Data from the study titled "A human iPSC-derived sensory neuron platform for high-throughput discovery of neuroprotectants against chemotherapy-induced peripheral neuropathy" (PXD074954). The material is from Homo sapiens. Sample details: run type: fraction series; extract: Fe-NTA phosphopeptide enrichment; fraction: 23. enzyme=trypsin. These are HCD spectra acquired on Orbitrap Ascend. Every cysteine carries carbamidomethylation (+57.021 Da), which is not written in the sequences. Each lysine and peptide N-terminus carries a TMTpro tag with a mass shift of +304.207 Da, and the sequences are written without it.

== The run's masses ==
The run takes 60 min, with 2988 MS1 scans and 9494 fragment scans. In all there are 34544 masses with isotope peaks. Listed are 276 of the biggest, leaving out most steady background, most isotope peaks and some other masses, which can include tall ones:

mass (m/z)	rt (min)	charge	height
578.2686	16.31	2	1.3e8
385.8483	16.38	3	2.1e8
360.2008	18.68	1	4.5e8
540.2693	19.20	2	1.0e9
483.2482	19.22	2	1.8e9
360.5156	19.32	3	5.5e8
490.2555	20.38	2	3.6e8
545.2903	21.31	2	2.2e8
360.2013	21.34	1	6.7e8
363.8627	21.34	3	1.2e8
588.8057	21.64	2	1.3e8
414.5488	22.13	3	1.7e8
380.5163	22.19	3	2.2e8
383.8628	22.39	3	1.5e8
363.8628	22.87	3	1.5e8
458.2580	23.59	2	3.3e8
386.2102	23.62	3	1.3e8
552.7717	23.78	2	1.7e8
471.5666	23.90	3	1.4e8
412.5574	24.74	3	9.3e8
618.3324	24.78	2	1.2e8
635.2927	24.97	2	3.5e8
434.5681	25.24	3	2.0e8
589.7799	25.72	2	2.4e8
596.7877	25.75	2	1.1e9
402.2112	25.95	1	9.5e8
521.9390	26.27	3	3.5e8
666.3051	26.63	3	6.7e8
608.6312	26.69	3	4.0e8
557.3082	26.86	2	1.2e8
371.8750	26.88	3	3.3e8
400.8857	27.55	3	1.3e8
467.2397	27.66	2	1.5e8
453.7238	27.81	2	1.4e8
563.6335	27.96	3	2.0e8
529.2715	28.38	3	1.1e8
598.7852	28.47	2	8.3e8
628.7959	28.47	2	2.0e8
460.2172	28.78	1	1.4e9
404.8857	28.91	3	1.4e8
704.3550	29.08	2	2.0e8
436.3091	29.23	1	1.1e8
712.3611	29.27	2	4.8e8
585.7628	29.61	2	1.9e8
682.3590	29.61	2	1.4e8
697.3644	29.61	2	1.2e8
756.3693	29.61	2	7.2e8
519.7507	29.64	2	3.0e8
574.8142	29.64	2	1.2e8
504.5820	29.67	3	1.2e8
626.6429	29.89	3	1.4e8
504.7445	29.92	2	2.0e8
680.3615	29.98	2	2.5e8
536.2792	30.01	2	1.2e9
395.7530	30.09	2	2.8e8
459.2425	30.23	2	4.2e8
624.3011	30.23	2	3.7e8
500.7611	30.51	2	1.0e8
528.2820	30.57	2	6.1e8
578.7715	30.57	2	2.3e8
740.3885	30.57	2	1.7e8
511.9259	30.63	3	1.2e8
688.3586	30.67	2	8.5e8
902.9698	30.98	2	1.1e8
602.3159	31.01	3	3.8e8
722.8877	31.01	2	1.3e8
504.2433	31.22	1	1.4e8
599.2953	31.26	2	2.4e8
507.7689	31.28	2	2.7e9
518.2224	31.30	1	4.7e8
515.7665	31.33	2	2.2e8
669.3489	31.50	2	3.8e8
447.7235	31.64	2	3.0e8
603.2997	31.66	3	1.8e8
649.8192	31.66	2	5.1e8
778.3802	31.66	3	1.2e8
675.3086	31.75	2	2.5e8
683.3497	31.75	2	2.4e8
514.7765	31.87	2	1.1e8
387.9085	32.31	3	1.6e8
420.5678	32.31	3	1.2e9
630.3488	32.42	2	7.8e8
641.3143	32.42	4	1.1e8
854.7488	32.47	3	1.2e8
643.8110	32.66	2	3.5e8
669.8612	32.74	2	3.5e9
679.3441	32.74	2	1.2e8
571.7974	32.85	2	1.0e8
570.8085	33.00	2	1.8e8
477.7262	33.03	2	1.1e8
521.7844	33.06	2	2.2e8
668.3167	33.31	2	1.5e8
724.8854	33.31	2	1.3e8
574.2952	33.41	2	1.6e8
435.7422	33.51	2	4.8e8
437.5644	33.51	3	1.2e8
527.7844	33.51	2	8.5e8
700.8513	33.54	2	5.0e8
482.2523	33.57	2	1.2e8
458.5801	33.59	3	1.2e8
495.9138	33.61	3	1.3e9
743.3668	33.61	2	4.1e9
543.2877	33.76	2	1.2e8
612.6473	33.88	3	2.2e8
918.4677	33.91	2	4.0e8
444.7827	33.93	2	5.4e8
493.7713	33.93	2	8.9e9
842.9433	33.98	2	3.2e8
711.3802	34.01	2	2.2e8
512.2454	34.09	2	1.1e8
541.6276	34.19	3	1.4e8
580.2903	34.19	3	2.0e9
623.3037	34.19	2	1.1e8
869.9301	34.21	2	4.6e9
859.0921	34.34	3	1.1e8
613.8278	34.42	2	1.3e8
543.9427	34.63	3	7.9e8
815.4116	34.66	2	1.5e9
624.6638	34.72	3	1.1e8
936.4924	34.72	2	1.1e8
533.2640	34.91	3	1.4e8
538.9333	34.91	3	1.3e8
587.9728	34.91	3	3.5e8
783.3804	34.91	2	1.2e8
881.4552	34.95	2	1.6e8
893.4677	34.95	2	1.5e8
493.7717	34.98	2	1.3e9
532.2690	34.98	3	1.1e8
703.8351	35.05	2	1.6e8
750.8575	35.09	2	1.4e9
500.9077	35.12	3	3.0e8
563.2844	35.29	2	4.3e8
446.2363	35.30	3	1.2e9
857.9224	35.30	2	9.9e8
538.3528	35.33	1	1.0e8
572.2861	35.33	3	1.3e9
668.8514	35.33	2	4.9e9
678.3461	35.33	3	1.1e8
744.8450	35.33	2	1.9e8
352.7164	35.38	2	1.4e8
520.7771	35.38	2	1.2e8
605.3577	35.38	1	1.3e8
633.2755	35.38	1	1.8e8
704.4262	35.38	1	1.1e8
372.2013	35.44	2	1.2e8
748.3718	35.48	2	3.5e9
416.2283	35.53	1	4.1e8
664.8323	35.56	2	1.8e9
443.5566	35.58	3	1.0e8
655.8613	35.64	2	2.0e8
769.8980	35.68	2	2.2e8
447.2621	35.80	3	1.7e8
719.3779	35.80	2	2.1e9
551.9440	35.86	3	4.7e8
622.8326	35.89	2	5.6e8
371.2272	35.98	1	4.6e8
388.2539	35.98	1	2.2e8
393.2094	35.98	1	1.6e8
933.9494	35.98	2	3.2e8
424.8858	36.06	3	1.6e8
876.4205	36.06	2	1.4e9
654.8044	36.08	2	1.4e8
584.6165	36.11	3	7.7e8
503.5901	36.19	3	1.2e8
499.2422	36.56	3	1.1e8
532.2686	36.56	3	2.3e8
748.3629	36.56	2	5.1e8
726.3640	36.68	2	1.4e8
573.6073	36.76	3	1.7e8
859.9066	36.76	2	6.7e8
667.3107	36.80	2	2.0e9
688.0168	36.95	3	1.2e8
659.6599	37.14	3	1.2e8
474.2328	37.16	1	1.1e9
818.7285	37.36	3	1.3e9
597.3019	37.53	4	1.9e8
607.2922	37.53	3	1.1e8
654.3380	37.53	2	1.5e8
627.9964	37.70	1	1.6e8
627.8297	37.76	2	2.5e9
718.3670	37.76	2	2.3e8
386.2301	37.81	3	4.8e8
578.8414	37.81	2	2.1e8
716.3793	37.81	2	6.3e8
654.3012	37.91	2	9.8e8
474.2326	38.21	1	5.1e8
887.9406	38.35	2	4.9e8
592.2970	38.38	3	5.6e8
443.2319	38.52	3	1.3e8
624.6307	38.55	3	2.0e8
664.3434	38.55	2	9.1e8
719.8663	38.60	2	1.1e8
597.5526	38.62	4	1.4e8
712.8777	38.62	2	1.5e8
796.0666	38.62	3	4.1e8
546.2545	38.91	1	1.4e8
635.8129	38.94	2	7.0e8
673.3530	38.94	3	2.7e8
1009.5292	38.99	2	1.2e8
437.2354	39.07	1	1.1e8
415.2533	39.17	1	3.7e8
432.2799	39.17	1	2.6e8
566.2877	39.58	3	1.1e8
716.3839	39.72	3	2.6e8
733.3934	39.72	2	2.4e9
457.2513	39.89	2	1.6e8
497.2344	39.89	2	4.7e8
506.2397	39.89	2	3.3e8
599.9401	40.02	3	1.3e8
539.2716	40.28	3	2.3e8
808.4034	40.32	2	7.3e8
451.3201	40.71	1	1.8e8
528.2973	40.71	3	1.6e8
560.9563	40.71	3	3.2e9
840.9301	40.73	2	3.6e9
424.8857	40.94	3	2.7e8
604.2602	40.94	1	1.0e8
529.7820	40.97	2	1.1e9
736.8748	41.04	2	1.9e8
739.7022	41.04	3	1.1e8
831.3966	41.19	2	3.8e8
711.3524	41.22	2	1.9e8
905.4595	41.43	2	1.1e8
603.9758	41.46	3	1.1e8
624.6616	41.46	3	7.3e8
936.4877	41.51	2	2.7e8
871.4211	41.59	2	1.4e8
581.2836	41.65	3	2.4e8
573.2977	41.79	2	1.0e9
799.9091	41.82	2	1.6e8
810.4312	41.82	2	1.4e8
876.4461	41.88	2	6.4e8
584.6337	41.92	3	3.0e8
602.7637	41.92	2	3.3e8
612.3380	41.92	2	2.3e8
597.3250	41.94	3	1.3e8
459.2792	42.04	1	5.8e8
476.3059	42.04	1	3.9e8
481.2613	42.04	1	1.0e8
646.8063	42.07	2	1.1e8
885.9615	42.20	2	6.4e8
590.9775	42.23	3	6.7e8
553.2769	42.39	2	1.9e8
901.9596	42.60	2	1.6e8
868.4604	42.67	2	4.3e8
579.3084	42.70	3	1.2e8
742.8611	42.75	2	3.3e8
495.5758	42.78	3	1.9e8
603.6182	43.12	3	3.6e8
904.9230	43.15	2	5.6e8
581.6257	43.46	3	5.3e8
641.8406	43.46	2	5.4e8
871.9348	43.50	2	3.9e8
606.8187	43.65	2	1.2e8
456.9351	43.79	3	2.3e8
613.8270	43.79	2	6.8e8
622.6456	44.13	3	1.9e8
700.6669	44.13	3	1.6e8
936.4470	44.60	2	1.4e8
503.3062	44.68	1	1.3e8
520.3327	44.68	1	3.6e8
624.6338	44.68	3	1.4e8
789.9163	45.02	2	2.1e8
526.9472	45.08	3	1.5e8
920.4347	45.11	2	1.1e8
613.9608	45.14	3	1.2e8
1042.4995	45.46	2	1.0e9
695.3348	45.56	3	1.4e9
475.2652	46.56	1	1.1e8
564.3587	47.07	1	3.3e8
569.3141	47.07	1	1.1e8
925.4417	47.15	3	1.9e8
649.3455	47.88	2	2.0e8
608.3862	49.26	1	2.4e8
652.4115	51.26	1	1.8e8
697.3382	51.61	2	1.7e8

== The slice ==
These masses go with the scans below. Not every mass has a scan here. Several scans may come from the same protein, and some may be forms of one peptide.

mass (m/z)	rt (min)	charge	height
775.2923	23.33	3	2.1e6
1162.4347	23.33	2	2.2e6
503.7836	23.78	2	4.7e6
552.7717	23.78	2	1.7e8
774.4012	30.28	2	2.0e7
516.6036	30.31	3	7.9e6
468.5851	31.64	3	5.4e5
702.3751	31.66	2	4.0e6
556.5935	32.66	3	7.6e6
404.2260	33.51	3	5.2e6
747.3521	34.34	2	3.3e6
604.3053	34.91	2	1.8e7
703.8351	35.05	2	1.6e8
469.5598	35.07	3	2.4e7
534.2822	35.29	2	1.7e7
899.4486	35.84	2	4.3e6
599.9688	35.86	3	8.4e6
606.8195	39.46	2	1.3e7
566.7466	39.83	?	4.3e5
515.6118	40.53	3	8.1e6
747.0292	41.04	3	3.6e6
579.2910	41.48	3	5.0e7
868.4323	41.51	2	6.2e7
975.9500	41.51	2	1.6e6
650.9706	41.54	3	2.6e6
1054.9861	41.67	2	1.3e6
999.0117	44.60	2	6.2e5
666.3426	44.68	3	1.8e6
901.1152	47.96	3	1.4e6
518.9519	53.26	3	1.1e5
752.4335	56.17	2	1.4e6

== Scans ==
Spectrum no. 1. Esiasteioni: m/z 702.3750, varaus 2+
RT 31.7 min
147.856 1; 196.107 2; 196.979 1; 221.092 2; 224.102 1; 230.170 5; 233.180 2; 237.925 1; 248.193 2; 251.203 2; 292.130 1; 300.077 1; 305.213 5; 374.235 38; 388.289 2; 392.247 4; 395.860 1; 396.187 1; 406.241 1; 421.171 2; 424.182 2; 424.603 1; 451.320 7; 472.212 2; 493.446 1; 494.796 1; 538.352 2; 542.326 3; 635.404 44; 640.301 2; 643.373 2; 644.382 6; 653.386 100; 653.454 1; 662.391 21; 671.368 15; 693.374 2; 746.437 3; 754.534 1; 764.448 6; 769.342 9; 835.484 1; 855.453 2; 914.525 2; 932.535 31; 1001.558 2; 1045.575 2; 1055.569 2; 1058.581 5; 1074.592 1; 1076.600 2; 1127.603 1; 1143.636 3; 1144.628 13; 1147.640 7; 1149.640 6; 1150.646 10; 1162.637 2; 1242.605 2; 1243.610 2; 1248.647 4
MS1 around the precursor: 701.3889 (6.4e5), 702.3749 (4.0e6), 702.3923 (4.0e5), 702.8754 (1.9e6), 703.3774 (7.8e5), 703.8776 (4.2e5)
Matched peaks: 451.320 -> y1 +K, 538.352 -> y2 +S, 635.404 -> y3 +P, 764.448 -> y4 +E, 835.484 -> y5 +A, 932.535 -> y6 +P, 472.212 -> b1 +S(ph), 640.301 -> b3 +PA, 769.342 -> b4 +E, 746.437 -> y4-H2O, 914.525 -> y6-H2O, 542.326 -> b3-H3PO4, 671.368 -> b4-H3PO4, 855.453 -> b6-H3PO4, 653.386 -> prec-H3PO4++, 693.374 -> prec-H2O++, 305.213 -> cleaved tag
Candidates:
  S(ph)PAEPSK - 99%
From: Transcription factor HIVEP3 (HIVEP3, Q5T1R4)

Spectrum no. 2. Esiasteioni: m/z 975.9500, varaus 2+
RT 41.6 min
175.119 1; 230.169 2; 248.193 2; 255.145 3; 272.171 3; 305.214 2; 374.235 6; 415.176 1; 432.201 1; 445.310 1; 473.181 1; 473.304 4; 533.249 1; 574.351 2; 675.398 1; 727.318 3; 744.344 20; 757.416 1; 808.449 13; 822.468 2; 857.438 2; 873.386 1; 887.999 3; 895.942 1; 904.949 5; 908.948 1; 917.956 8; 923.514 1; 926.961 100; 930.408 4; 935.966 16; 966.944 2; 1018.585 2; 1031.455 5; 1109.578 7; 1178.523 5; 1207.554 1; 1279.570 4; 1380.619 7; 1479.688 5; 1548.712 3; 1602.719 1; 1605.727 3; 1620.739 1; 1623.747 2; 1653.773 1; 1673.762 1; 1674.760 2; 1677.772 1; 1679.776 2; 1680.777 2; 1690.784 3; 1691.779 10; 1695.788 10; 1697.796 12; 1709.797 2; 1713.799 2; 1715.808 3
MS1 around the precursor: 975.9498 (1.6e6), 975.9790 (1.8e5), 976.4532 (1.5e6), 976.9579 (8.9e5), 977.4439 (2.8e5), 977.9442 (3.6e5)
Matched peaks: 175.119 -> y1 +R, 272.171 -> y2 +P, 432.201 -> y3 +C, 533.249 -> y4 +T, 744.344 -> y6 +PN, 873.386 -> y7 +E, 930.408 -> y8 +G, 1031.455 -> y9 +T, 1178.523 -> y10 +F, 1279.570 -> y11 +T, 1380.619 -> y12 +T, 1479.688 -> y13 +V, 1207.554 -> b8, 255.145 -> y2-NH3, 415.176 -> y3-NH3, 727.318 -> y6-NH3, 473.304 -> b2-H3PO4, 574.351 -> b3-H3PO4, 675.398 -> b4-H3PO4, 822.468 -> b5-H3PO4, 923.514 -> b6-H3PO4, 1109.578 -> b8-H3PO4, 926.961 -> prec-H3PO4++, 966.944 -> prec-H2O++, 473.181 -> int. PNTC, 305.214 -> cleaved tag
Candidates:
  S(ph)VTTFTGEPNTCPR - 99%
From: Cysteine-rich protein 2 (CRIP2, P52943)

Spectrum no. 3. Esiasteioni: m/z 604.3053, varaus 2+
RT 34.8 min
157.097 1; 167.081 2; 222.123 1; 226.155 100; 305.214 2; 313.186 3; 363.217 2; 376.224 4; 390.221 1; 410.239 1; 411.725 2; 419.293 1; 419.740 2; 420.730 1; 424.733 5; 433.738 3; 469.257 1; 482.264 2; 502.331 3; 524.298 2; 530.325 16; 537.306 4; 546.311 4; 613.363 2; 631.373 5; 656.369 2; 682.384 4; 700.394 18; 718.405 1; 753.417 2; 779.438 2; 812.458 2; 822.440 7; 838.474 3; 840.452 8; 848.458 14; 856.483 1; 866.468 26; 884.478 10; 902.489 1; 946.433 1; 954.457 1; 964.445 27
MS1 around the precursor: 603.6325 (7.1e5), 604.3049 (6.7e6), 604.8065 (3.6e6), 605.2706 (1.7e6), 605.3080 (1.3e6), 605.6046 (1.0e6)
Matched peaks: nothing assigned
Candidates: no confident match

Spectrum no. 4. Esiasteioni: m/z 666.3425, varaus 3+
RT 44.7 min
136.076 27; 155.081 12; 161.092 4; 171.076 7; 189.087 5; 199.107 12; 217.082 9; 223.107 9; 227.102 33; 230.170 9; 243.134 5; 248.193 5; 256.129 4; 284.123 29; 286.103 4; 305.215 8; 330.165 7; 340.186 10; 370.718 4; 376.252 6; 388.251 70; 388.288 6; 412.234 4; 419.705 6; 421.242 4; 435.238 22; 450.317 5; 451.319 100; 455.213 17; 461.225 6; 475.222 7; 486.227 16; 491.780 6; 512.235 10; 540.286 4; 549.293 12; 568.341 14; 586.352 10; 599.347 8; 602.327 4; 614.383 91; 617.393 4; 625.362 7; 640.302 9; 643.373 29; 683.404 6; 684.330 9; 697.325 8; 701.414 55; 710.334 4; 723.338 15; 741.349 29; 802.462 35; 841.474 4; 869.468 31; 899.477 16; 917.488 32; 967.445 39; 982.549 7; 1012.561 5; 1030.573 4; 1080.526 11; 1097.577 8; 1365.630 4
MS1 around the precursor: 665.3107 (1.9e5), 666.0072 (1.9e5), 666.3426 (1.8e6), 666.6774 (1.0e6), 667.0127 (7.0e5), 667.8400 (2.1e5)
Matched peaks: 451.319 -> y1 +K, 614.383 -> y2 +Y, 701.414 -> y3 +S, 802.462 -> y4 +T, 917.488 -> y5 +D, 1030.573 -> y6 +L, 486.227 -> b1 +T(ph), 684.330 -> b3 +PT, 741.349 -> b4 +G, 967.445 -> b6 +PE, 1080.526 -> b7 +L, 683.404 -> y3-H2O, 899.477 -> y5-H2O, 1012.561 -> y6-H2O, 586.352 -> b3-H3PO4, 643.373 -> b4-H3PO4, 723.338 -> b4-H2O, 869.468 -> b6-H3PO4, 982.549 -> b7-H3PO4, 1097.577 -> b8-H3PO4, 1365.630 -> b10-H2O, 155.081 -> int. GP, 161.092 -> int. TS-CO, 171.076 -> int. TS-H2O, 189.087 -> int. TS, 199.107 -> int. PT, 217.082 -> int. DT, 227.102 -> int. PE, 243.134 -> int. EL, 256.129 -> int. PTG, 284.123 -> int. GPE, 330.165 -> int. LDT, 340.186 -> int. PEL, 455.213 -> int. PELD, 136.076 -> Y immonium, 305.215 -> cleaved tag
Candidates:
  T(ph)PTGPELDTSYK - 99%
From: Nesprin-1 (SYNE1, Q8NF91)

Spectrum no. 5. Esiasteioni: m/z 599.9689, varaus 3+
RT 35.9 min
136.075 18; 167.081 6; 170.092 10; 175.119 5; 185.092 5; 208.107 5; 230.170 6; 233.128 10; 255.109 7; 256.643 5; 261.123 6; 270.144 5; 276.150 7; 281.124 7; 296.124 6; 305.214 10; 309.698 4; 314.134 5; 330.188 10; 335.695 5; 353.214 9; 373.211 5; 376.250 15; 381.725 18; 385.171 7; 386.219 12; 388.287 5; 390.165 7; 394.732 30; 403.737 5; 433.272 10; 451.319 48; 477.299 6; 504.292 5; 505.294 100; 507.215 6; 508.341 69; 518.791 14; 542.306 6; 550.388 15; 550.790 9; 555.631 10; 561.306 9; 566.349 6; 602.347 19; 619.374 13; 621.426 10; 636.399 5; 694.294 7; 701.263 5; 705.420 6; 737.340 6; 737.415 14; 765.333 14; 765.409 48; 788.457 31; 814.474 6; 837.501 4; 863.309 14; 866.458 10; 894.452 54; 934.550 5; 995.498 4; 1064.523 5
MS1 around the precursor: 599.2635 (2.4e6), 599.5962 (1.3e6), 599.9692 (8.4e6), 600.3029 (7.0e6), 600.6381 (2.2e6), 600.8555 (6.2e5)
Matched peaks: 451.319 -> y1 +K, 508.341 -> y2 +G, 636.399 -> y3 +Q, 376.250 -> b1 +A, 505.294 -> b2 +E, 602.347 -> b3 +P, 765.409 -> b4 +Y, 894.452 -> b5 +E, 995.498 -> b6 +T, 619.374 -> y3-NH3, 705.420 -> y4-H3PO4, 353.214 -> y4-H3PO4++, 403.737 -> y5-H3PO4++, 1064.523 -> b7-H3PO4, 477.299 -> a2, 737.415 -> a4, 866.458 -> a5, 233.128 -> int. PY-CO, 261.123 -> int. PY, 390.165 -> int. EPY, 136.075 -> Y immonium, 305.214 -> cleaved tag
Candidates:
  AEPYETS(ph)QGK - 99%
From: Serine/threonine-protein kinase tousled-like 2 (TLK2, Q86UE8)

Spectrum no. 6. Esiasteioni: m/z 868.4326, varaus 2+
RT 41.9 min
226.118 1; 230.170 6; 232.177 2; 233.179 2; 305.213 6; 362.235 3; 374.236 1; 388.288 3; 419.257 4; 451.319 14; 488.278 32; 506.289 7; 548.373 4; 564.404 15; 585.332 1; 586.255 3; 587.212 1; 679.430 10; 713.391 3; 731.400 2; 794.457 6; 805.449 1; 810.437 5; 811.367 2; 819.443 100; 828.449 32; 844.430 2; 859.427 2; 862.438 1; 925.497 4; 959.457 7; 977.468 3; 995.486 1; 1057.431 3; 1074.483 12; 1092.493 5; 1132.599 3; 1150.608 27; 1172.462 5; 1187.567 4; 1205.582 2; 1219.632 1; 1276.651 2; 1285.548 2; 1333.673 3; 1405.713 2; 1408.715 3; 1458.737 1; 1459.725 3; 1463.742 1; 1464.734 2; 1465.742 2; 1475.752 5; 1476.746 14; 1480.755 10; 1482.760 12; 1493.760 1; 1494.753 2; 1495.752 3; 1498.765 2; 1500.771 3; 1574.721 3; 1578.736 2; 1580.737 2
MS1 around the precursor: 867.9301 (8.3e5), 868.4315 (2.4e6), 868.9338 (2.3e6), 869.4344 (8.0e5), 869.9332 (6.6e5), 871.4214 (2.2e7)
Matched peaks: 451.319 -> y1 +K, 564.404 -> y2 +I, 679.430 -> y3 +D, 794.457 -> y4 +D, 925.497 -> y5 +M, 1150.608 -> y7 +PQ, 362.235 -> b1 +G, 419.257 -> b2 +G, 586.255 -> b3 +S(ph), 811.367 -> b5 +PQ, 1057.431 -> b7 +MD, 1172.462 -> b8 +D, 1285.548 -> b9 +I, 1132.599 -> y7-H2O, 1219.632 -> y8-H3PO4, 1276.651 -> y9-H3PO4, 488.278 -> b3-H3PO4, 585.332 -> b4-H3PO4, 713.391 -> b5-H3PO4, 844.430 -> b6-H3PO4, 959.457 -> b7-H3PO4, 1074.483 -> b8-H3PO4, 1187.567 -> b9-H3PO4, 819.443 -> prec-H3PO4++, 859.427 -> prec-H2O++, 226.118 -> int. PQ, 587.212 -> int. PQMDD, 305.213 -> cleaved tag
Candidates:
  GGS(ph)PQMDDIK - 99%
From: Translation initiation factor eIF2B subunit epsilon (EIF2B5, Q13144)

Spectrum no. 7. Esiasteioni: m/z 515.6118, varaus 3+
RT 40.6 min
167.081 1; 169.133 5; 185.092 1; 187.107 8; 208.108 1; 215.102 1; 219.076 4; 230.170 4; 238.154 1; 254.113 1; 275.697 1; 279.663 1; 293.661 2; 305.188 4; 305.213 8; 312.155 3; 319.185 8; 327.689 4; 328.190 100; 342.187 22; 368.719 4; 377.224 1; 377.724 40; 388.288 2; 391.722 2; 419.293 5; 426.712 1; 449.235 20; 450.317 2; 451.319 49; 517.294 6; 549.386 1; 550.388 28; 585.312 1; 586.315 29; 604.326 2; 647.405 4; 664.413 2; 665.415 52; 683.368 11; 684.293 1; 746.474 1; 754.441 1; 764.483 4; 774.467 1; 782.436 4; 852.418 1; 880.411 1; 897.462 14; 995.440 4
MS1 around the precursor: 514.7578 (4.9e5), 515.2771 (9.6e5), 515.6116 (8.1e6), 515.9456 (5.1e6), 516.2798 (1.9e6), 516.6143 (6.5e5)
Matched peaks: 451.319 -> y1 +K, 550.388 -> y2 +V, 275.697 -> y2++, 665.415 -> y3 +D, 764.483 -> y4 +V, 517.294 -> b2 +PD, 684.293 -> b3 +S(ph), 880.411 -> b5 +PV, 995.440 -> b6 +D, 647.405 -> y3-H2O, 746.474 -> y4-H2O, 586.315 -> b3-H3PO4, 683.368 -> b4-H3PO4, 782.436 -> b5-H3PO4, 897.462 -> b6-H3PO4, 852.418 -> a5, 187.107 -> int. VD-CO, 215.102 -> int. VD, 312.155 -> int. PVD, 305.213 -> cleaved tag
Candidates:
  PDS(ph)PVDVK - 99%
From: Protein CBFA2T1 (RUNX1T1, Q06455)

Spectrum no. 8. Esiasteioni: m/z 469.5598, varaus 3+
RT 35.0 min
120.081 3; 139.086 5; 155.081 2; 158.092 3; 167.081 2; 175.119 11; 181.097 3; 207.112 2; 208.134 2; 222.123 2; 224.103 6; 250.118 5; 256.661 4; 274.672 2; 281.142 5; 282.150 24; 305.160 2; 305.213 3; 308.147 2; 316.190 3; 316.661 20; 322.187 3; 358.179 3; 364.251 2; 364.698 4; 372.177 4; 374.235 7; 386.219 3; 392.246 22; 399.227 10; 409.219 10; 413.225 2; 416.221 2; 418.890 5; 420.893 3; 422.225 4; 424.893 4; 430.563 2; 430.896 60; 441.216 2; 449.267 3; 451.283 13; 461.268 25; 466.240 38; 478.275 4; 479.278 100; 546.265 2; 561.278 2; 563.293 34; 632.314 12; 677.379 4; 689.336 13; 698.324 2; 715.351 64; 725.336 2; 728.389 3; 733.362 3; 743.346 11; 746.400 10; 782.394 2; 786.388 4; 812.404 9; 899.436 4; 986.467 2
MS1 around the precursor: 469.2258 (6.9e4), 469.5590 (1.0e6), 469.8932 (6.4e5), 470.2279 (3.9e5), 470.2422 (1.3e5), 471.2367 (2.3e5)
Matched peaks: 175.119 -> y1 +R, 322.187 -> y2 +F, 409.219 -> y3 +S, 466.240 -> y4 +G, 563.293 -> y5 +P, 282.150 -> y5++, 392.246 -> b1 +S, 479.278 -> b2 +S, 677.379 -> b4 +PT, 158.092 -> y1-NH3, 305.160 -> y2-NH3, 546.265 -> y5-NH3, 632.314 -> y6-H3PO4, 316.661 -> y6-H3PO4++, 733.362 -> y7-H3PO4, 461.268 -> b2-H2O, 746.400 -> b5-H3PO4, 364.251 -> a1, 451.283 -> a2, 155.081 -> int. PG, 120.081 -> F immonium, 305.213 -> cleaved tag
Candidates:
  SSPTS(ph)PGSFR - 99%
From: Serine/threonine-protein kinase DCLK2 (DCLK2, Q8N568)

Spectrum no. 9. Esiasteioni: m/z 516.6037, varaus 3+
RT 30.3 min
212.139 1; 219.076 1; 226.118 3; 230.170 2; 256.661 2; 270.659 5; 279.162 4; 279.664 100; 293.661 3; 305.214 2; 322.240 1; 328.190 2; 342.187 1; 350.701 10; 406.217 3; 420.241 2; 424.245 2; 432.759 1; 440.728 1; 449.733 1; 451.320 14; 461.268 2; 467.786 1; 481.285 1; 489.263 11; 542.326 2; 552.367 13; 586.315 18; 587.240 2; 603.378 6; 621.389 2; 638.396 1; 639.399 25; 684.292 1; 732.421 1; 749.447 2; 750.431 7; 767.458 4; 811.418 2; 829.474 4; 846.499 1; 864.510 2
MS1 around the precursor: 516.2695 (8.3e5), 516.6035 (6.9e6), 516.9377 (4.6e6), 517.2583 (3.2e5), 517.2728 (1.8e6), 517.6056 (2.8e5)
Matched peaks: 451.320 -> y1 +K, 552.367 -> y2 +T, 639.399 -> y3 +S, 767.458 -> y4 +Q, 864.510 -> y5 +P, 432.759 -> y5++, 481.285 -> y6++ +P, 420.241 -> b1 +D, 587.240 -> b2 +S(ph), 684.292 -> b3 +P, 621.389 -> y3-H2O, 749.447 -> y4-H2O, 750.431 -> y4-NH3, 846.499 -> y5-H2O, 424.245 -> y5-NH3++, 489.263 -> b2-H3PO4, 586.315 -> b3-H3PO4, 226.118 -> int. PQ, 305.214 -> cleaved tag
Candidates:
  DS(ph)PPQSTK - 99%
From: EH domain-binding protein 1 (EHBP1, Q8NDI1)

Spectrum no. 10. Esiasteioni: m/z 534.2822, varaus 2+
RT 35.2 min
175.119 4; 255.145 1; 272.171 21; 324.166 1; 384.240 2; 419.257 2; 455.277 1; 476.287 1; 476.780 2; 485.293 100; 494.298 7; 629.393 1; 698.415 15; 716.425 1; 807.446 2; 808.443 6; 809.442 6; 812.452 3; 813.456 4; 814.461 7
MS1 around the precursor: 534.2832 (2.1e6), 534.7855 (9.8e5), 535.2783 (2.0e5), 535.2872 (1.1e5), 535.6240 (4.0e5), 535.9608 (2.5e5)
Matched peaks: 175.119 -> y1 +R, 272.171 -> y2 +P, 419.257 -> b2 +GG, 629.393 -> b4 +PL, 255.145 -> y2-NH3, 698.415 -> b5-H3PO4, 485.293 -> prec-H3PO4++
Candidates:
  GGPLS(ph)PR - 99%
From: Trinucleotide repeat-containing gene 18 protein (TNRC18, O15417)

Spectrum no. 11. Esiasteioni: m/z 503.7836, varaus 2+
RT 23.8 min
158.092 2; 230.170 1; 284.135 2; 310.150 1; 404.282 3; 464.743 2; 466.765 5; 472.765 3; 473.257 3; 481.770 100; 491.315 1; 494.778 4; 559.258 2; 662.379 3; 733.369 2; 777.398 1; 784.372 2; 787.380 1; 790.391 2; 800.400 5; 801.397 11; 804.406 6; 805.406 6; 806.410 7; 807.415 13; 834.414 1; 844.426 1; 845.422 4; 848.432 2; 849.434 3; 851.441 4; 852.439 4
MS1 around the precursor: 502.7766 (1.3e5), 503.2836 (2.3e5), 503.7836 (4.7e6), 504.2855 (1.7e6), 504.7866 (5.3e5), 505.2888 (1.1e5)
Matched peaks: 404.282 -> b1 +V, 491.315 -> b2 +S, 662.379 -> b4 +GN, 158.092 -> y1-NH3, 494.778 -> prec-H2O++
Candidates:
  VSGNTS(-h2o)R - 25%
  VSGNT(-h2o)SR - 10%
Positional isomers that this scan does not fully resolve.
From: Heterogeneous nuclear ribonucleoproteins C1/C2 (HNRNPC, P07910), if the peptide is right

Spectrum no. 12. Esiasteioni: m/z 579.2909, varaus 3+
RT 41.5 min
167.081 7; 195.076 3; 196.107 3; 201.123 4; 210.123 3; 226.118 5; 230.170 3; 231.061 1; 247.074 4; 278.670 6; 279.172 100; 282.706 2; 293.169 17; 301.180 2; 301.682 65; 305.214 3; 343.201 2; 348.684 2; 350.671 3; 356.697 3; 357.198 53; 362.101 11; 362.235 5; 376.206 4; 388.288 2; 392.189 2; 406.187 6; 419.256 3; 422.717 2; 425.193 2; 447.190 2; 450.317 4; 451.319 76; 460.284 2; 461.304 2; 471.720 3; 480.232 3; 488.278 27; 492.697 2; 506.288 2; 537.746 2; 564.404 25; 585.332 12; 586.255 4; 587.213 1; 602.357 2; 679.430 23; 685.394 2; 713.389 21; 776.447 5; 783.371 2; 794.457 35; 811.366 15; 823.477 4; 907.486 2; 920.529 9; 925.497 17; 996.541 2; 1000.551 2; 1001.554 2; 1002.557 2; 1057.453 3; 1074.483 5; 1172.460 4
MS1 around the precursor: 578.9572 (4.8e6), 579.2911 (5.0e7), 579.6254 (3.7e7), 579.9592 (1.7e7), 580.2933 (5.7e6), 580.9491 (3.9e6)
The same neutral mass as scan 6, in a different charge state and at about the same time. Recurring here: that scan's b3, b5, b8, y1, y2, y3, y4 and y5.
Matched peaks: 451.319 -> y1 +K, 564.404 -> y2 +I, 282.706 -> y2++, 679.430 -> y3 +D, 794.457 -> y4 +D, 925.497 -> y5 +M, 362.235 -> b1 +G, 419.256 -> b2 +G, 586.255 -> b3 +S(ph), 811.366 -> b5 +PQ, 1172.460 -> b8 +MDD, 776.447 -> y4-H2O, 907.486 -> y5-H2O, 488.278 -> b3-H3PO4, 585.332 -> b4-H3PO4, 713.389 -> b5-H3PO4, 1074.483 -> b8-H3PO4, 783.371 -> a5, 226.118 -> int. PQ, 231.061 -> int. DD, 247.074 -> int. MD, 362.101 -> int. MDD, 587.213 -> int. PQMDD, 305.214 -> cleaved tag
Candidates:
  GGS(ph)PQMDDIK - 99%
From: Translation initiation factor eIF2B subunit epsilon (EIF2B5, Q13144)

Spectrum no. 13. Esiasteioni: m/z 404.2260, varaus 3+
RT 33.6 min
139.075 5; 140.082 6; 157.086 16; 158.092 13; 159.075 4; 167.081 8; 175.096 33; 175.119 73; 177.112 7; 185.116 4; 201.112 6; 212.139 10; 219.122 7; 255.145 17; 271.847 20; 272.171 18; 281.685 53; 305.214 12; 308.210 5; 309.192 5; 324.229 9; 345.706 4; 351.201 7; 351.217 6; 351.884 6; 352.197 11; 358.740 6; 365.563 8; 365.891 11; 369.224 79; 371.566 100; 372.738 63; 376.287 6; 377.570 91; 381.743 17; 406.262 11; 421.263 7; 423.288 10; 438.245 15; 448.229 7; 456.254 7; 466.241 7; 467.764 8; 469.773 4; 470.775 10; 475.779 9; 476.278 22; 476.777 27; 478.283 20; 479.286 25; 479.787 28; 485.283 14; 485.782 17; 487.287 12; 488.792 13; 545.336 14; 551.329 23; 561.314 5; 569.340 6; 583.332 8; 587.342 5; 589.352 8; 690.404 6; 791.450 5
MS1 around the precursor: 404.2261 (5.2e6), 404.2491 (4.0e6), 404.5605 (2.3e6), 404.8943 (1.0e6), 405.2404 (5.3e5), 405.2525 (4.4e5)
Matched peaks: 175.119 -> y1 +R, 272.171 -> y2 +P, 369.224 -> y3 +P, 185.116 -> y3++, 406.262 -> b1 +T, 281.685 -> b2++ +R, 158.092 -> y1-NH3, 255.145 -> y2-NH3, 352.197 -> y3-NH3, 438.245 -> y4-H3PO4, 551.329 -> y5-H3PO4, 545.336 -> b2-NH3, 372.738 -> b4-H3PO4++, 421.263 -> b5-H3PO4++, 371.566 -> prec-H3PO4+++, 305.214 -> cleaved tag
Candidates:
  TRLS(ph)PPR - 99%
From: RNA-binding protein 14 (RBM14, Q96PK6)

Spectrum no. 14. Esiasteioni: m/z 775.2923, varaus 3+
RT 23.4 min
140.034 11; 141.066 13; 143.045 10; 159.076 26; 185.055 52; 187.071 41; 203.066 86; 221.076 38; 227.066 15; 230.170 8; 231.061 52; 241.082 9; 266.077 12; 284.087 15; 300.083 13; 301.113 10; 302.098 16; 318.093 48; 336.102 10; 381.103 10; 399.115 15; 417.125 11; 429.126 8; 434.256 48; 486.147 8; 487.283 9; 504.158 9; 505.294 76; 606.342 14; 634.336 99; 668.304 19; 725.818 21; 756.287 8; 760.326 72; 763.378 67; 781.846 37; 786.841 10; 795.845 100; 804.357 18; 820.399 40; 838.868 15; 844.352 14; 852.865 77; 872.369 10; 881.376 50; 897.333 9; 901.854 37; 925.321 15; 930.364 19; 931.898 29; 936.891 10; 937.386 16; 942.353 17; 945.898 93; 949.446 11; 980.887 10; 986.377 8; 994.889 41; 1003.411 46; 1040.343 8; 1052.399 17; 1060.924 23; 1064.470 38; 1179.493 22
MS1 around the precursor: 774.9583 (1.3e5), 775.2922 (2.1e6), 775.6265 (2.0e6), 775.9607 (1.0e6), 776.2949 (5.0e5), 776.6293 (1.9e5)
Matched peaks: 221.076 -> y2 +DS, 336.102 -> y3 +D, 434.256 -> b1 +E, 505.294 -> b2 +A, 634.336 -> b3 +E, 763.378 -> b4 +E, 820.399 -> b5 +G, 949.446 -> b6 +E, 1064.470 -> b7 +D, 1179.493 -> b8 +D, 668.304 -> b9++ +R, 725.818 -> b10++ +D, 901.854 -> b13++ +S(ph)AN, 930.364 -> b14++ +G, 994.889 -> b15++ +E, 1052.399 -> b16++ +D, 203.066 -> y2-H2O, 318.093 -> y3-H2O, 504.158 -> y5-H2O, 487.283 -> b2-H2O, 760.326 -> b11-H3PO4++, 795.845 -> b12-H3PO4++, 852.865 -> b13-H3PO4++, 881.376 -> b14-H3PO4++, 945.898 -> b15-H3PO4++, 986.377 -> b15-NH3++, 1003.411 -> b16-H3PO4++, 1060.924 -> b17-H3PO4++, 606.342 -> a3, 159.076 -> int. EG-CO, 187.071 -> int. EG, 231.061 -> int. DD, 284.087 -> int. GED-H2O, 301.113 -> int. NGE, 302.098 -> int. GED, 417.125 -> int. GEDD
Candidates:
  EAEEGEDDRDS(ph)ANGEDDS - 99%
From: Heterogeneous nuclear ribonucleoproteins C1/C2 (HNRNPC, P07910)

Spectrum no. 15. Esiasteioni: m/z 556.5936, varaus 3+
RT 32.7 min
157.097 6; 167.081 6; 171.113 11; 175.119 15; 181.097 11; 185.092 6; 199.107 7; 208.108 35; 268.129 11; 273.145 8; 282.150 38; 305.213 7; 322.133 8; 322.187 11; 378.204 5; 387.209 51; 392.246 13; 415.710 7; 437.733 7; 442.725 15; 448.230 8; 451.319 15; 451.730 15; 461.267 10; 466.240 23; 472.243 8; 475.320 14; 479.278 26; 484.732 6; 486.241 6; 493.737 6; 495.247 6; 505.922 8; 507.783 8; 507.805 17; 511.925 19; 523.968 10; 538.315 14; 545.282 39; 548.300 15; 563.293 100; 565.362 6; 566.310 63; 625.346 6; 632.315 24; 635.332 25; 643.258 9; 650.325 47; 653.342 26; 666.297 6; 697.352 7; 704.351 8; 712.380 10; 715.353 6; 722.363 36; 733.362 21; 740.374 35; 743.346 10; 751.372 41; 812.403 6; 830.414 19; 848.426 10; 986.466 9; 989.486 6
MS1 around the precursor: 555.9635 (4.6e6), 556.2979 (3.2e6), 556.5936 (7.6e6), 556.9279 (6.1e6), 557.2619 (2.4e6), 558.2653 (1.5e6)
Against scan 8, this peptide measures about 261.10 Da heavier. The peaks in common include scan 8's b1, b2, y1, y2, y4, y5 and y5++.
Matched peaks: 175.119 -> y1 +R, 322.187 -> y2 +F, 466.240 -> y4 +GS, 563.293 -> y5 +P, 282.150 -> y5++, 650.325 -> y6 +S, 751.372 -> y7 +T, 848.426 -> y8 +P, 392.246 -> b1 +S, 479.278 -> b2 +S, 566.310 -> b3 +S, 653.342 -> b4 +S, 448.230 -> y4-H2O, 545.282 -> y5-H2O, 273.145 -> y5-H2O++, 632.315 -> y6-H2O, 733.362 -> y7-H2O, 830.414 -> y8-H2O, 415.710 -> y8-H2O++, 461.267 -> b2-H2O, 548.300 -> b3-H2O, 635.332 -> b4-H2O, 722.363 -> b5-H3PO4, 538.315 -> a3, 625.346 -> a4, 157.097 -> int. SP-CO, 167.081 -> int. SP-H2O, 171.113 -> int. PT-CO, 181.097 -> int. PT-H2O, 185.092 -> int. SP, 199.107 -> int. PT, 305.213 -> cleaved tag
Candidates:
  SSSSS(ph)PTSPGSFR - 70%
  SSSSSPT(ph)SPGSFR - 15%
  SSSSSPTS(ph)PGSFR - 10%
Positional isomers that this scan does not fully resolve.
From: Serine/threonine-protein kinase DCLK2 (DCLK2, Q8N568)

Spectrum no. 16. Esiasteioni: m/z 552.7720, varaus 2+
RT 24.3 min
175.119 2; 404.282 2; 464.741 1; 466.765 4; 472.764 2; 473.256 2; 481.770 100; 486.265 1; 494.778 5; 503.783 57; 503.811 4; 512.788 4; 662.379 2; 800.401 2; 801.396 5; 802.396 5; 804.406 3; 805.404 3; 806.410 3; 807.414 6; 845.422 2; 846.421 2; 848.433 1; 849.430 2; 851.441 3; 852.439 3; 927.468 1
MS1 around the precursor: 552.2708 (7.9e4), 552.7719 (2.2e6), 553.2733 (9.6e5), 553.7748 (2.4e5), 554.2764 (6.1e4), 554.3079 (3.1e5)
Matched peaks: 175.119 -> y1 +R, 404.282 -> b1 +V, 662.379 -> b4 +SGN, 503.783 -> prec-H3PO4++
Candidates:
  VSGNTS(ph)R - 65%
  VSGNT(ph)SR - 30%
Positional isomers that this scan does not fully resolve.
From: Heterogeneous nuclear ribonucleoproteins C1/C2 (HNRNPC, P07910)

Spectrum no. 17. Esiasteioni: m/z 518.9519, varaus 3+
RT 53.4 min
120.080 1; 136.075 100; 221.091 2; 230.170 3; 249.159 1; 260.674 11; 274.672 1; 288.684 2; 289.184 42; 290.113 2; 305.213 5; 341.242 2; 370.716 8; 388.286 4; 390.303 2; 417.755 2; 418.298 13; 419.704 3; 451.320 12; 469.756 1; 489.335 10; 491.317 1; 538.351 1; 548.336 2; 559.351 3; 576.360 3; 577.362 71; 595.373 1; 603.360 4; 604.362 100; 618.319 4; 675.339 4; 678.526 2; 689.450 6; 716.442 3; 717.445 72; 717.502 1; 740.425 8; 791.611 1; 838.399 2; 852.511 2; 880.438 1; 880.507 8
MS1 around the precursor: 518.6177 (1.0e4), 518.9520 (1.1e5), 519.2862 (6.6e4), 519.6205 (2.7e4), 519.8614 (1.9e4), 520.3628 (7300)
Matched peaks: 451.320 -> y1 +K, 618.319 -> y2 +S(ph), 675.339 -> y3 +G, 838.399 -> y4 +Y, 419.704 -> y4++, 418.298 -> b1 +L, 489.335 -> b2 +A, 604.362 -> b3 +D, 717.445 -> b4 +L, 880.507 -> b5 +Y, 260.674 -> y2-H3PO4++, 577.362 -> y3-H3PO4, 289.184 -> y3-H3PO4++, 740.425 -> y4-H3PO4, 370.716 -> y4-H3PO4++, 390.303 -> a1, 689.450 -> a4, 852.511 -> a5, 221.091 -> int. YG, 136.075 -> Y immonium, 305.213 -> cleaved tag
Candidates:
  LADLYGS(ph)K - 99%
From: Cadherin-11 (CDH11, P55287)

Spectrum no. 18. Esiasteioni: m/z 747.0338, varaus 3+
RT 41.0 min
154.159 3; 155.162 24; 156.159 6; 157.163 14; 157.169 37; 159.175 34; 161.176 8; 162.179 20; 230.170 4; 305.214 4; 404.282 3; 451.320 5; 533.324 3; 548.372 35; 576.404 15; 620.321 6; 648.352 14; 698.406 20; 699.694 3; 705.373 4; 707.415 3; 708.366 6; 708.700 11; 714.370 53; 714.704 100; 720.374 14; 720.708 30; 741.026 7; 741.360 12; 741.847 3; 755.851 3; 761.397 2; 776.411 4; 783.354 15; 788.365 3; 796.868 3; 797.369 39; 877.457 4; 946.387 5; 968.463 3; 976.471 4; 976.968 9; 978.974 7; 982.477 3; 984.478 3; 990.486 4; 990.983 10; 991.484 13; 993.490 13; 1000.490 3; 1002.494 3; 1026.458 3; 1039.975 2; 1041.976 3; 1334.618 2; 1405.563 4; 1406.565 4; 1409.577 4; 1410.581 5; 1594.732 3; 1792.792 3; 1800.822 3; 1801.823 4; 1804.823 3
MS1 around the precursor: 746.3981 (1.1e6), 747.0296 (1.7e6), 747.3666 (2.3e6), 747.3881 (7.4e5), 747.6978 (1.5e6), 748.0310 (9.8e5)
Matched peaks: nothing assigned
Candidates: no reliable match

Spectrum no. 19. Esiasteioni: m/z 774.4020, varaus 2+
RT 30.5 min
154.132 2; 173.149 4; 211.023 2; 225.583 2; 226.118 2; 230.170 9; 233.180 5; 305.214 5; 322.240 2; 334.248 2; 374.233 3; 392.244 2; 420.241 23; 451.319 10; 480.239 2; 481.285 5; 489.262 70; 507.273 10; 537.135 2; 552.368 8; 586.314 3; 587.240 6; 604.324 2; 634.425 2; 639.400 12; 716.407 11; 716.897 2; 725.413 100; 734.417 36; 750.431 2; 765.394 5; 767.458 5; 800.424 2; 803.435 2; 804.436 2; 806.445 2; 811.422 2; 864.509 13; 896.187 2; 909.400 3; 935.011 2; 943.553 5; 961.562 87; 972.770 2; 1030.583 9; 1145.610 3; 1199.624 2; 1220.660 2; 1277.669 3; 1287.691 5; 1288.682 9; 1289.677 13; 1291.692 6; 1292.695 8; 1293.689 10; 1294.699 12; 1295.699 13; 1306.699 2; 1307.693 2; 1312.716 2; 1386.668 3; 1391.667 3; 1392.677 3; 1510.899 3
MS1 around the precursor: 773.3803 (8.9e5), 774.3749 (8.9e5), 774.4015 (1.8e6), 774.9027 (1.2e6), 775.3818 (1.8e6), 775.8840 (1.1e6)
The same neutral mass as scan 9, at another charge and at about the same time. The peaks in common include that scan's b1, b2, y1, y2, y3, y4, y5 and y6++.
Matched peaks: 451.319 -> y1 +K, 552.368 -> y2 +T, 639.400 -> y3 +S, 767.458 -> y4 +Q, 864.509 -> y5 +P, 961.562 -> y6 +P, 481.285 -> y6++, 420.241 -> b1 +D, 587.240 -> b2 +S(ph), 909.400 -> b5 +PPQ, 750.431 -> y4-NH3, 943.553 -> y6-H2O, 1030.583 -> y7-H3PO4, 489.262 -> b2-H3PO4, 586.314 -> b3-H3PO4, 811.422 -> b5-H3PO4, 392.244 -> a1, 725.413 -> prec-H3PO4++, 765.394 -> prec-H2O++, 226.118 -> int. PQ, 305.214 -> cleaved tag
Candidates:
  DS(ph)PPQSTK - 99%
From: EH domain-binding protein 1 (EHBP1, Q8NDI1)

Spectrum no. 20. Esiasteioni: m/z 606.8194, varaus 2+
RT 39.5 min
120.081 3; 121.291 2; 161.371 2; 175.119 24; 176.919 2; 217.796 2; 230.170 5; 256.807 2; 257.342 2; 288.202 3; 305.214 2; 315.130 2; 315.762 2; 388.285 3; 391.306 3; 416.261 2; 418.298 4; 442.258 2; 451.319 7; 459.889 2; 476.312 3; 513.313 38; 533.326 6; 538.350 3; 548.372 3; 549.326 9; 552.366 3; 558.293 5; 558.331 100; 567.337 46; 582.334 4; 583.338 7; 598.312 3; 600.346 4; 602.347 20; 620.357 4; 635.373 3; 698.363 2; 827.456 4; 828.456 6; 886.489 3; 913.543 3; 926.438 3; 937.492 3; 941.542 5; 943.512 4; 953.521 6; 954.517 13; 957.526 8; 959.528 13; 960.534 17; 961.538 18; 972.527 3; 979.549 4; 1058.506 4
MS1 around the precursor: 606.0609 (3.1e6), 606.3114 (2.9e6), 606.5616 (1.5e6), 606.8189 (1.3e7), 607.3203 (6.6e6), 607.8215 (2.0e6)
Matched peaks: 175.119 -> y1 +R, 288.202 -> y2 +I, 416.261 -> y3 +Q, 513.313 -> y4 +P, 418.298 -> b1 +L, 533.326 -> b2 +D, 582.334 -> y5-H3PO4, 602.347 -> b3-H3PO4, 827.456 -> b5-H3PO4, 305.214 -> cleaved tag
Candidates:
  LDS(ph)PQIR - 99%
From: SLIT-ROBO Rho GTPase-activating protein 2 (SRGAP2, O75044)

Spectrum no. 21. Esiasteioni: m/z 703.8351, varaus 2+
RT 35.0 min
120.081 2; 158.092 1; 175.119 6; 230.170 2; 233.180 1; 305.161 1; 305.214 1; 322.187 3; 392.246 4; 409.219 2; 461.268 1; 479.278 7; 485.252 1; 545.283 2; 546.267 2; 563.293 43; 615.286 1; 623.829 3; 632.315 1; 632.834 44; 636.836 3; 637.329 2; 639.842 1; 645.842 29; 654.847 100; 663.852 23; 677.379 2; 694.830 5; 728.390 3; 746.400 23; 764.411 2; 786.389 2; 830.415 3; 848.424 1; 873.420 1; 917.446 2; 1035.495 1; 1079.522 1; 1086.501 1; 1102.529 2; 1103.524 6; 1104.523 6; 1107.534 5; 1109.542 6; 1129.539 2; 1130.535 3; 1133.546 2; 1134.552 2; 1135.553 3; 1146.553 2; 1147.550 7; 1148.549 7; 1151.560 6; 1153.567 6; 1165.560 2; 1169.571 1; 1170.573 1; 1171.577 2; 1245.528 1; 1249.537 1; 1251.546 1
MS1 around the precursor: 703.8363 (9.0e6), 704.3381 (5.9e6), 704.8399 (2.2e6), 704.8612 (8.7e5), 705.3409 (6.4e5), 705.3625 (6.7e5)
Same neutral mass as scan 8, at another charge and at about the same time. The peaks in common include that scan's b1, b2, b4, y1, y2, y3 and y5.
Matched peaks: 175.119 -> y1 +R, 322.187 -> y2 +F, 409.219 -> y3 +S, 563.293 -> y5 +PG, 392.246 -> b1 +S, 479.278 -> b2 +S, 677.379 -> b4 +PT, 158.092 -> y1-NH3, 305.161 -> y2-NH3, 545.283 -> y5-H2O, 546.267 -> y5-NH3, 632.315 -> y6-H3PO4, 830.415 -> y8-H3PO4, 917.446 -> y9-H3PO4, 461.268 -> b2-H2O, 746.400 -> b5-H3PO4, 654.847 -> prec-H3PO4++, 694.830 -> prec-H2O++, 120.081 -> F immonium, 305.214 -> cleaved tag
Candidates:
  SSPTS(ph)PGSFR - 99%
From: Serine/threonine-protein kinase DCLK2 (DCLK2, Q8N568)

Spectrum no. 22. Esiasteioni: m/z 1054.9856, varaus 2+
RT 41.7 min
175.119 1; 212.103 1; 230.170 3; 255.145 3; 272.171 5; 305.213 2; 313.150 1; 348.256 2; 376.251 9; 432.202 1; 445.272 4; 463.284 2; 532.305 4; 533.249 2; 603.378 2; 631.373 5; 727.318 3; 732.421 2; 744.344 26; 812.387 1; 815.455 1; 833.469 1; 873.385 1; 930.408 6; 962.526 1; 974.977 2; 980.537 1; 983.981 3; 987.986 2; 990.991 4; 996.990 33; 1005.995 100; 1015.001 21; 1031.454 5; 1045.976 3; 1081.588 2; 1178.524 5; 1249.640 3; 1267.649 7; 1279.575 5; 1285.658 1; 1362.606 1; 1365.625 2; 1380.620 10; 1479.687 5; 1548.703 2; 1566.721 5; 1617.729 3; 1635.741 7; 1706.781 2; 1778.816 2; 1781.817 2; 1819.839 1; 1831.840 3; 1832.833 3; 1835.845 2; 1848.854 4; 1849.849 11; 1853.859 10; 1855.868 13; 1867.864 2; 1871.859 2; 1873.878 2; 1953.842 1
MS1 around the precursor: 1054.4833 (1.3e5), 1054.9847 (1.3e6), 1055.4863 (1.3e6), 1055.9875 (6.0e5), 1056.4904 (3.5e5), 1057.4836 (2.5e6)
Against scan 2, this peptide measures about 158.07 Da heavier. Recurring here: scan 2's y6, y7, y8, y9, y10, y11, y12 and y13. Moved by the same mass: that scan's b8 to 1365.625 (b10 here).
Matched peaks: 175.119 -> y1 +R, 272.171 -> y2 +P, 432.202 -> y3 +C, 533.249 -> y4 +T, 744.344 -> y6 +PN, 873.385 -> y7 +E, 930.408 -> y8 +G, 1031.454 -> y9 +T, 1178.524 -> y10 +F, 1279.575 -> y11 +T, 1380.620 -> y12 +T, 1479.687 -> y13 +V, 376.251 -> b1 +A, 463.284 -> b2 +S, 1365.625 -> b10, 255.145 -> y2-NH3, 727.318 -> y6-NH3, 1362.606 -> y12-H2O, 1548.703 -> y14-H3PO4, 1635.741 -> y15-H3PO4, 445.272 -> b2-H2O, 532.305 -> b3-H3PO4, 631.373 -> b4-H3PO4, 732.421 -> b5-H3PO4, 812.387 -> b5-H2O, 833.469 -> b6-H3PO4, 980.537 -> b7-H3PO4, 1081.588 -> b8-H3PO4, 1267.649 -> b10-H3PO4, 348.256 -> a1, 1005.995 -> prec-H3PO4++, 1045.976 -> prec-H2O++, 212.103 -> int. PN, 313.150 -> int. PNT, 305.213 -> cleaved tag
Candidates:
  ASS(ph)VTTFTGEPNTCPR - 80%
  AS(ph)SVTTFTGEPNTCPR - 20%
Positional isomers that this scan does not fully resolve.
From: Cysteine-rich protein 2 (CRIP2, P52943)

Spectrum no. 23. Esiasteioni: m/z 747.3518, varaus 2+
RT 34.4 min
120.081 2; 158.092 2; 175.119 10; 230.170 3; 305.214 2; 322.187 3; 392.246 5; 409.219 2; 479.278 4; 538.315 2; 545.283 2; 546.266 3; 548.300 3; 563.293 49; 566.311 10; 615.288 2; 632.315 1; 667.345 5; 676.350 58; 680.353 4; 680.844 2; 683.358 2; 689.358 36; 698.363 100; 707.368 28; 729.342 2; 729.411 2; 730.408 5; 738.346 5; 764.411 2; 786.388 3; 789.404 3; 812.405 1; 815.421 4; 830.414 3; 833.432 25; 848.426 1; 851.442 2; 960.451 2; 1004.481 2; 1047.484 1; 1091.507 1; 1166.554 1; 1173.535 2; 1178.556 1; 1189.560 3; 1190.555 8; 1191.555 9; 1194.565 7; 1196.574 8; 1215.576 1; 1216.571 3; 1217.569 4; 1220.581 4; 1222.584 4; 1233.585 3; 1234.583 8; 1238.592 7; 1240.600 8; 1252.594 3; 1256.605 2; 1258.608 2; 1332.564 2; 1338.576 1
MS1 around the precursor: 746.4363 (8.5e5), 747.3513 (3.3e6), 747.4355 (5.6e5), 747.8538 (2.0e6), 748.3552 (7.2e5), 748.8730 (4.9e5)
Against scan 8, this peptide measures about 87.03 Da heavier. Recurring here: scan 8's b1, b2, y1, y2, y3 and y5. Shifted by that mass: that scan's b4 to 764.411 (b5 here).
Matched peaks: 175.119 -> y1 +R, 322.187 -> y2 +F, 409.219 -> y3 +S, 563.293 -> y5 +PG, 392.246 -> b1 +S, 479.278 -> b2 +S, 566.311 -> b3 +S, 764.411 -> b5 +PT, 158.092 -> y1-NH3, 545.283 -> y5-H2O, 546.266 -> y5-NH3, 632.315 -> y6-H3PO4, 830.414 -> y8-H3PO4, 1004.481 -> y10-H3PO4, 548.300 -> b3-H2O, 833.432 -> b6-H3PO4, 538.315 -> a3, 698.363 -> prec-H3PO4++, 738.346 -> prec-H2O++, 120.081 -> F immonium, 305.214 -> cleaved tag
Candidates:
  SSSPTS(ph)PGSFR - 99%
From: Serine/threonine-protein kinase DCLK2 (DCLK2, Q8N568)

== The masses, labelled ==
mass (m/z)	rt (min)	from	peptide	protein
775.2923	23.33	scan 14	EAEEGEDDRDS(ph)ANGEDDS	HNRNPC
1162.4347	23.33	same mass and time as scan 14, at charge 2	EAEEGEDDRDS(ph)ANGEDDS	HNRNPC
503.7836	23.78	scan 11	VSGNTS(-h2o)R (only a guess)	HNRNPC, if the peptide is right
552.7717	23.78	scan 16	VSGNTS(ph)R (site uncertain)	HNRNPC
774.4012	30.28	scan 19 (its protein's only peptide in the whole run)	DS(ph)PPQSTK	EHBP1 (rests on one peptide)
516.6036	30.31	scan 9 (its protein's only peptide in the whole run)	DS(ph)PPQSTK	EHBP1 (rests on one peptide)
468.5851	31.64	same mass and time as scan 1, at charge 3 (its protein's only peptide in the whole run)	S(ph)PAEPSK	HIVEP3 (rests on one peptide)
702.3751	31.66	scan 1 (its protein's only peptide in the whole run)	S(ph)PAEPSK	HIVEP3 (rests on one peptide)
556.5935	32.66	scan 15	SSSSS(ph)PTSPGSFR (site uncertain)	DCLK2
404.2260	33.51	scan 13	TRLS(ph)PPR	RBM14
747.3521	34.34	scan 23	SSSPTS(ph)PGSFR	DCLK2
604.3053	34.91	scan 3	unknown	-
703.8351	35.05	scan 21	SSPTS(ph)PGSFR	DCLK2
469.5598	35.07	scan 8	SSPTS(ph)PGSFR	DCLK2
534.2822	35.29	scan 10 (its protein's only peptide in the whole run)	GGPLS(ph)PR	TNRC18 (rests on one peptide)
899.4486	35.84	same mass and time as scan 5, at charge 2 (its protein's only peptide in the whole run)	AEPYETS(ph)QGK	TLK2 (rests on one peptide)
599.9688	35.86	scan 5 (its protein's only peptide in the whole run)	AEPYETS(ph)QGK	TLK2 (rests on one peptide)
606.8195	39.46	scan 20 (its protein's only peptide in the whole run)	LDS(ph)PQIR	SRGAP2 (rests on one peptide)
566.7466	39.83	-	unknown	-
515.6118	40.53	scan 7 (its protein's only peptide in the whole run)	PDS(ph)PVDVK	RUNX1T1 (rests on one peptide)
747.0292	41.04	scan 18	unknown	-
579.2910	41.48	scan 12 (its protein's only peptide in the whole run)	GGS(ph)PQMDDIK	EIF2B5 (rests on one peptide)
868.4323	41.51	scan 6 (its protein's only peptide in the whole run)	GGS(ph)PQMDDIK	EIF2B5 (rests on one peptide)
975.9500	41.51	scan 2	S(ph)VTTFTGEPNTCPR	CRIP2
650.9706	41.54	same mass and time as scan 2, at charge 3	S(ph)VTTFTGEPNTCPR	CRIP2
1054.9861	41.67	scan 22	ASS(ph)VTTFTGEPNTCPR (site uncertain)	CRIP2
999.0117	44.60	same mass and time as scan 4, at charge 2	T(ph)PTGPELDTSYK	SYNE1
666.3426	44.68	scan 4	T(ph)PTGPELDTSYK	SYNE1
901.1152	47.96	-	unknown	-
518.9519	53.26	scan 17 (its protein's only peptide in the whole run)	LADLYGS(ph)K	CDH11 (rests on one peptide)
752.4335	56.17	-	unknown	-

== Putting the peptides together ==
- Scans 2 and 22: 2 peptides of Cysteine-rich protein 2 (CRIP2, P52943). These scans cover residues 113-128 of its 208 residues.
- Scans 8, 15, 21 and 23: 3 peptides of Serine/threonine-protein kinase DCLK2 (DCLK2, Q8N568). These scans cover residues 337-349 of its 766 residues.
- Scans 14 and 16: 2 peptides of Heterogeneous nuclear ribonucleoproteins C1/C2 (HNRNPC, P07910). These scans cover residues 161-167 and 289-306 of its 306 residues. Scan 11 may belong here too.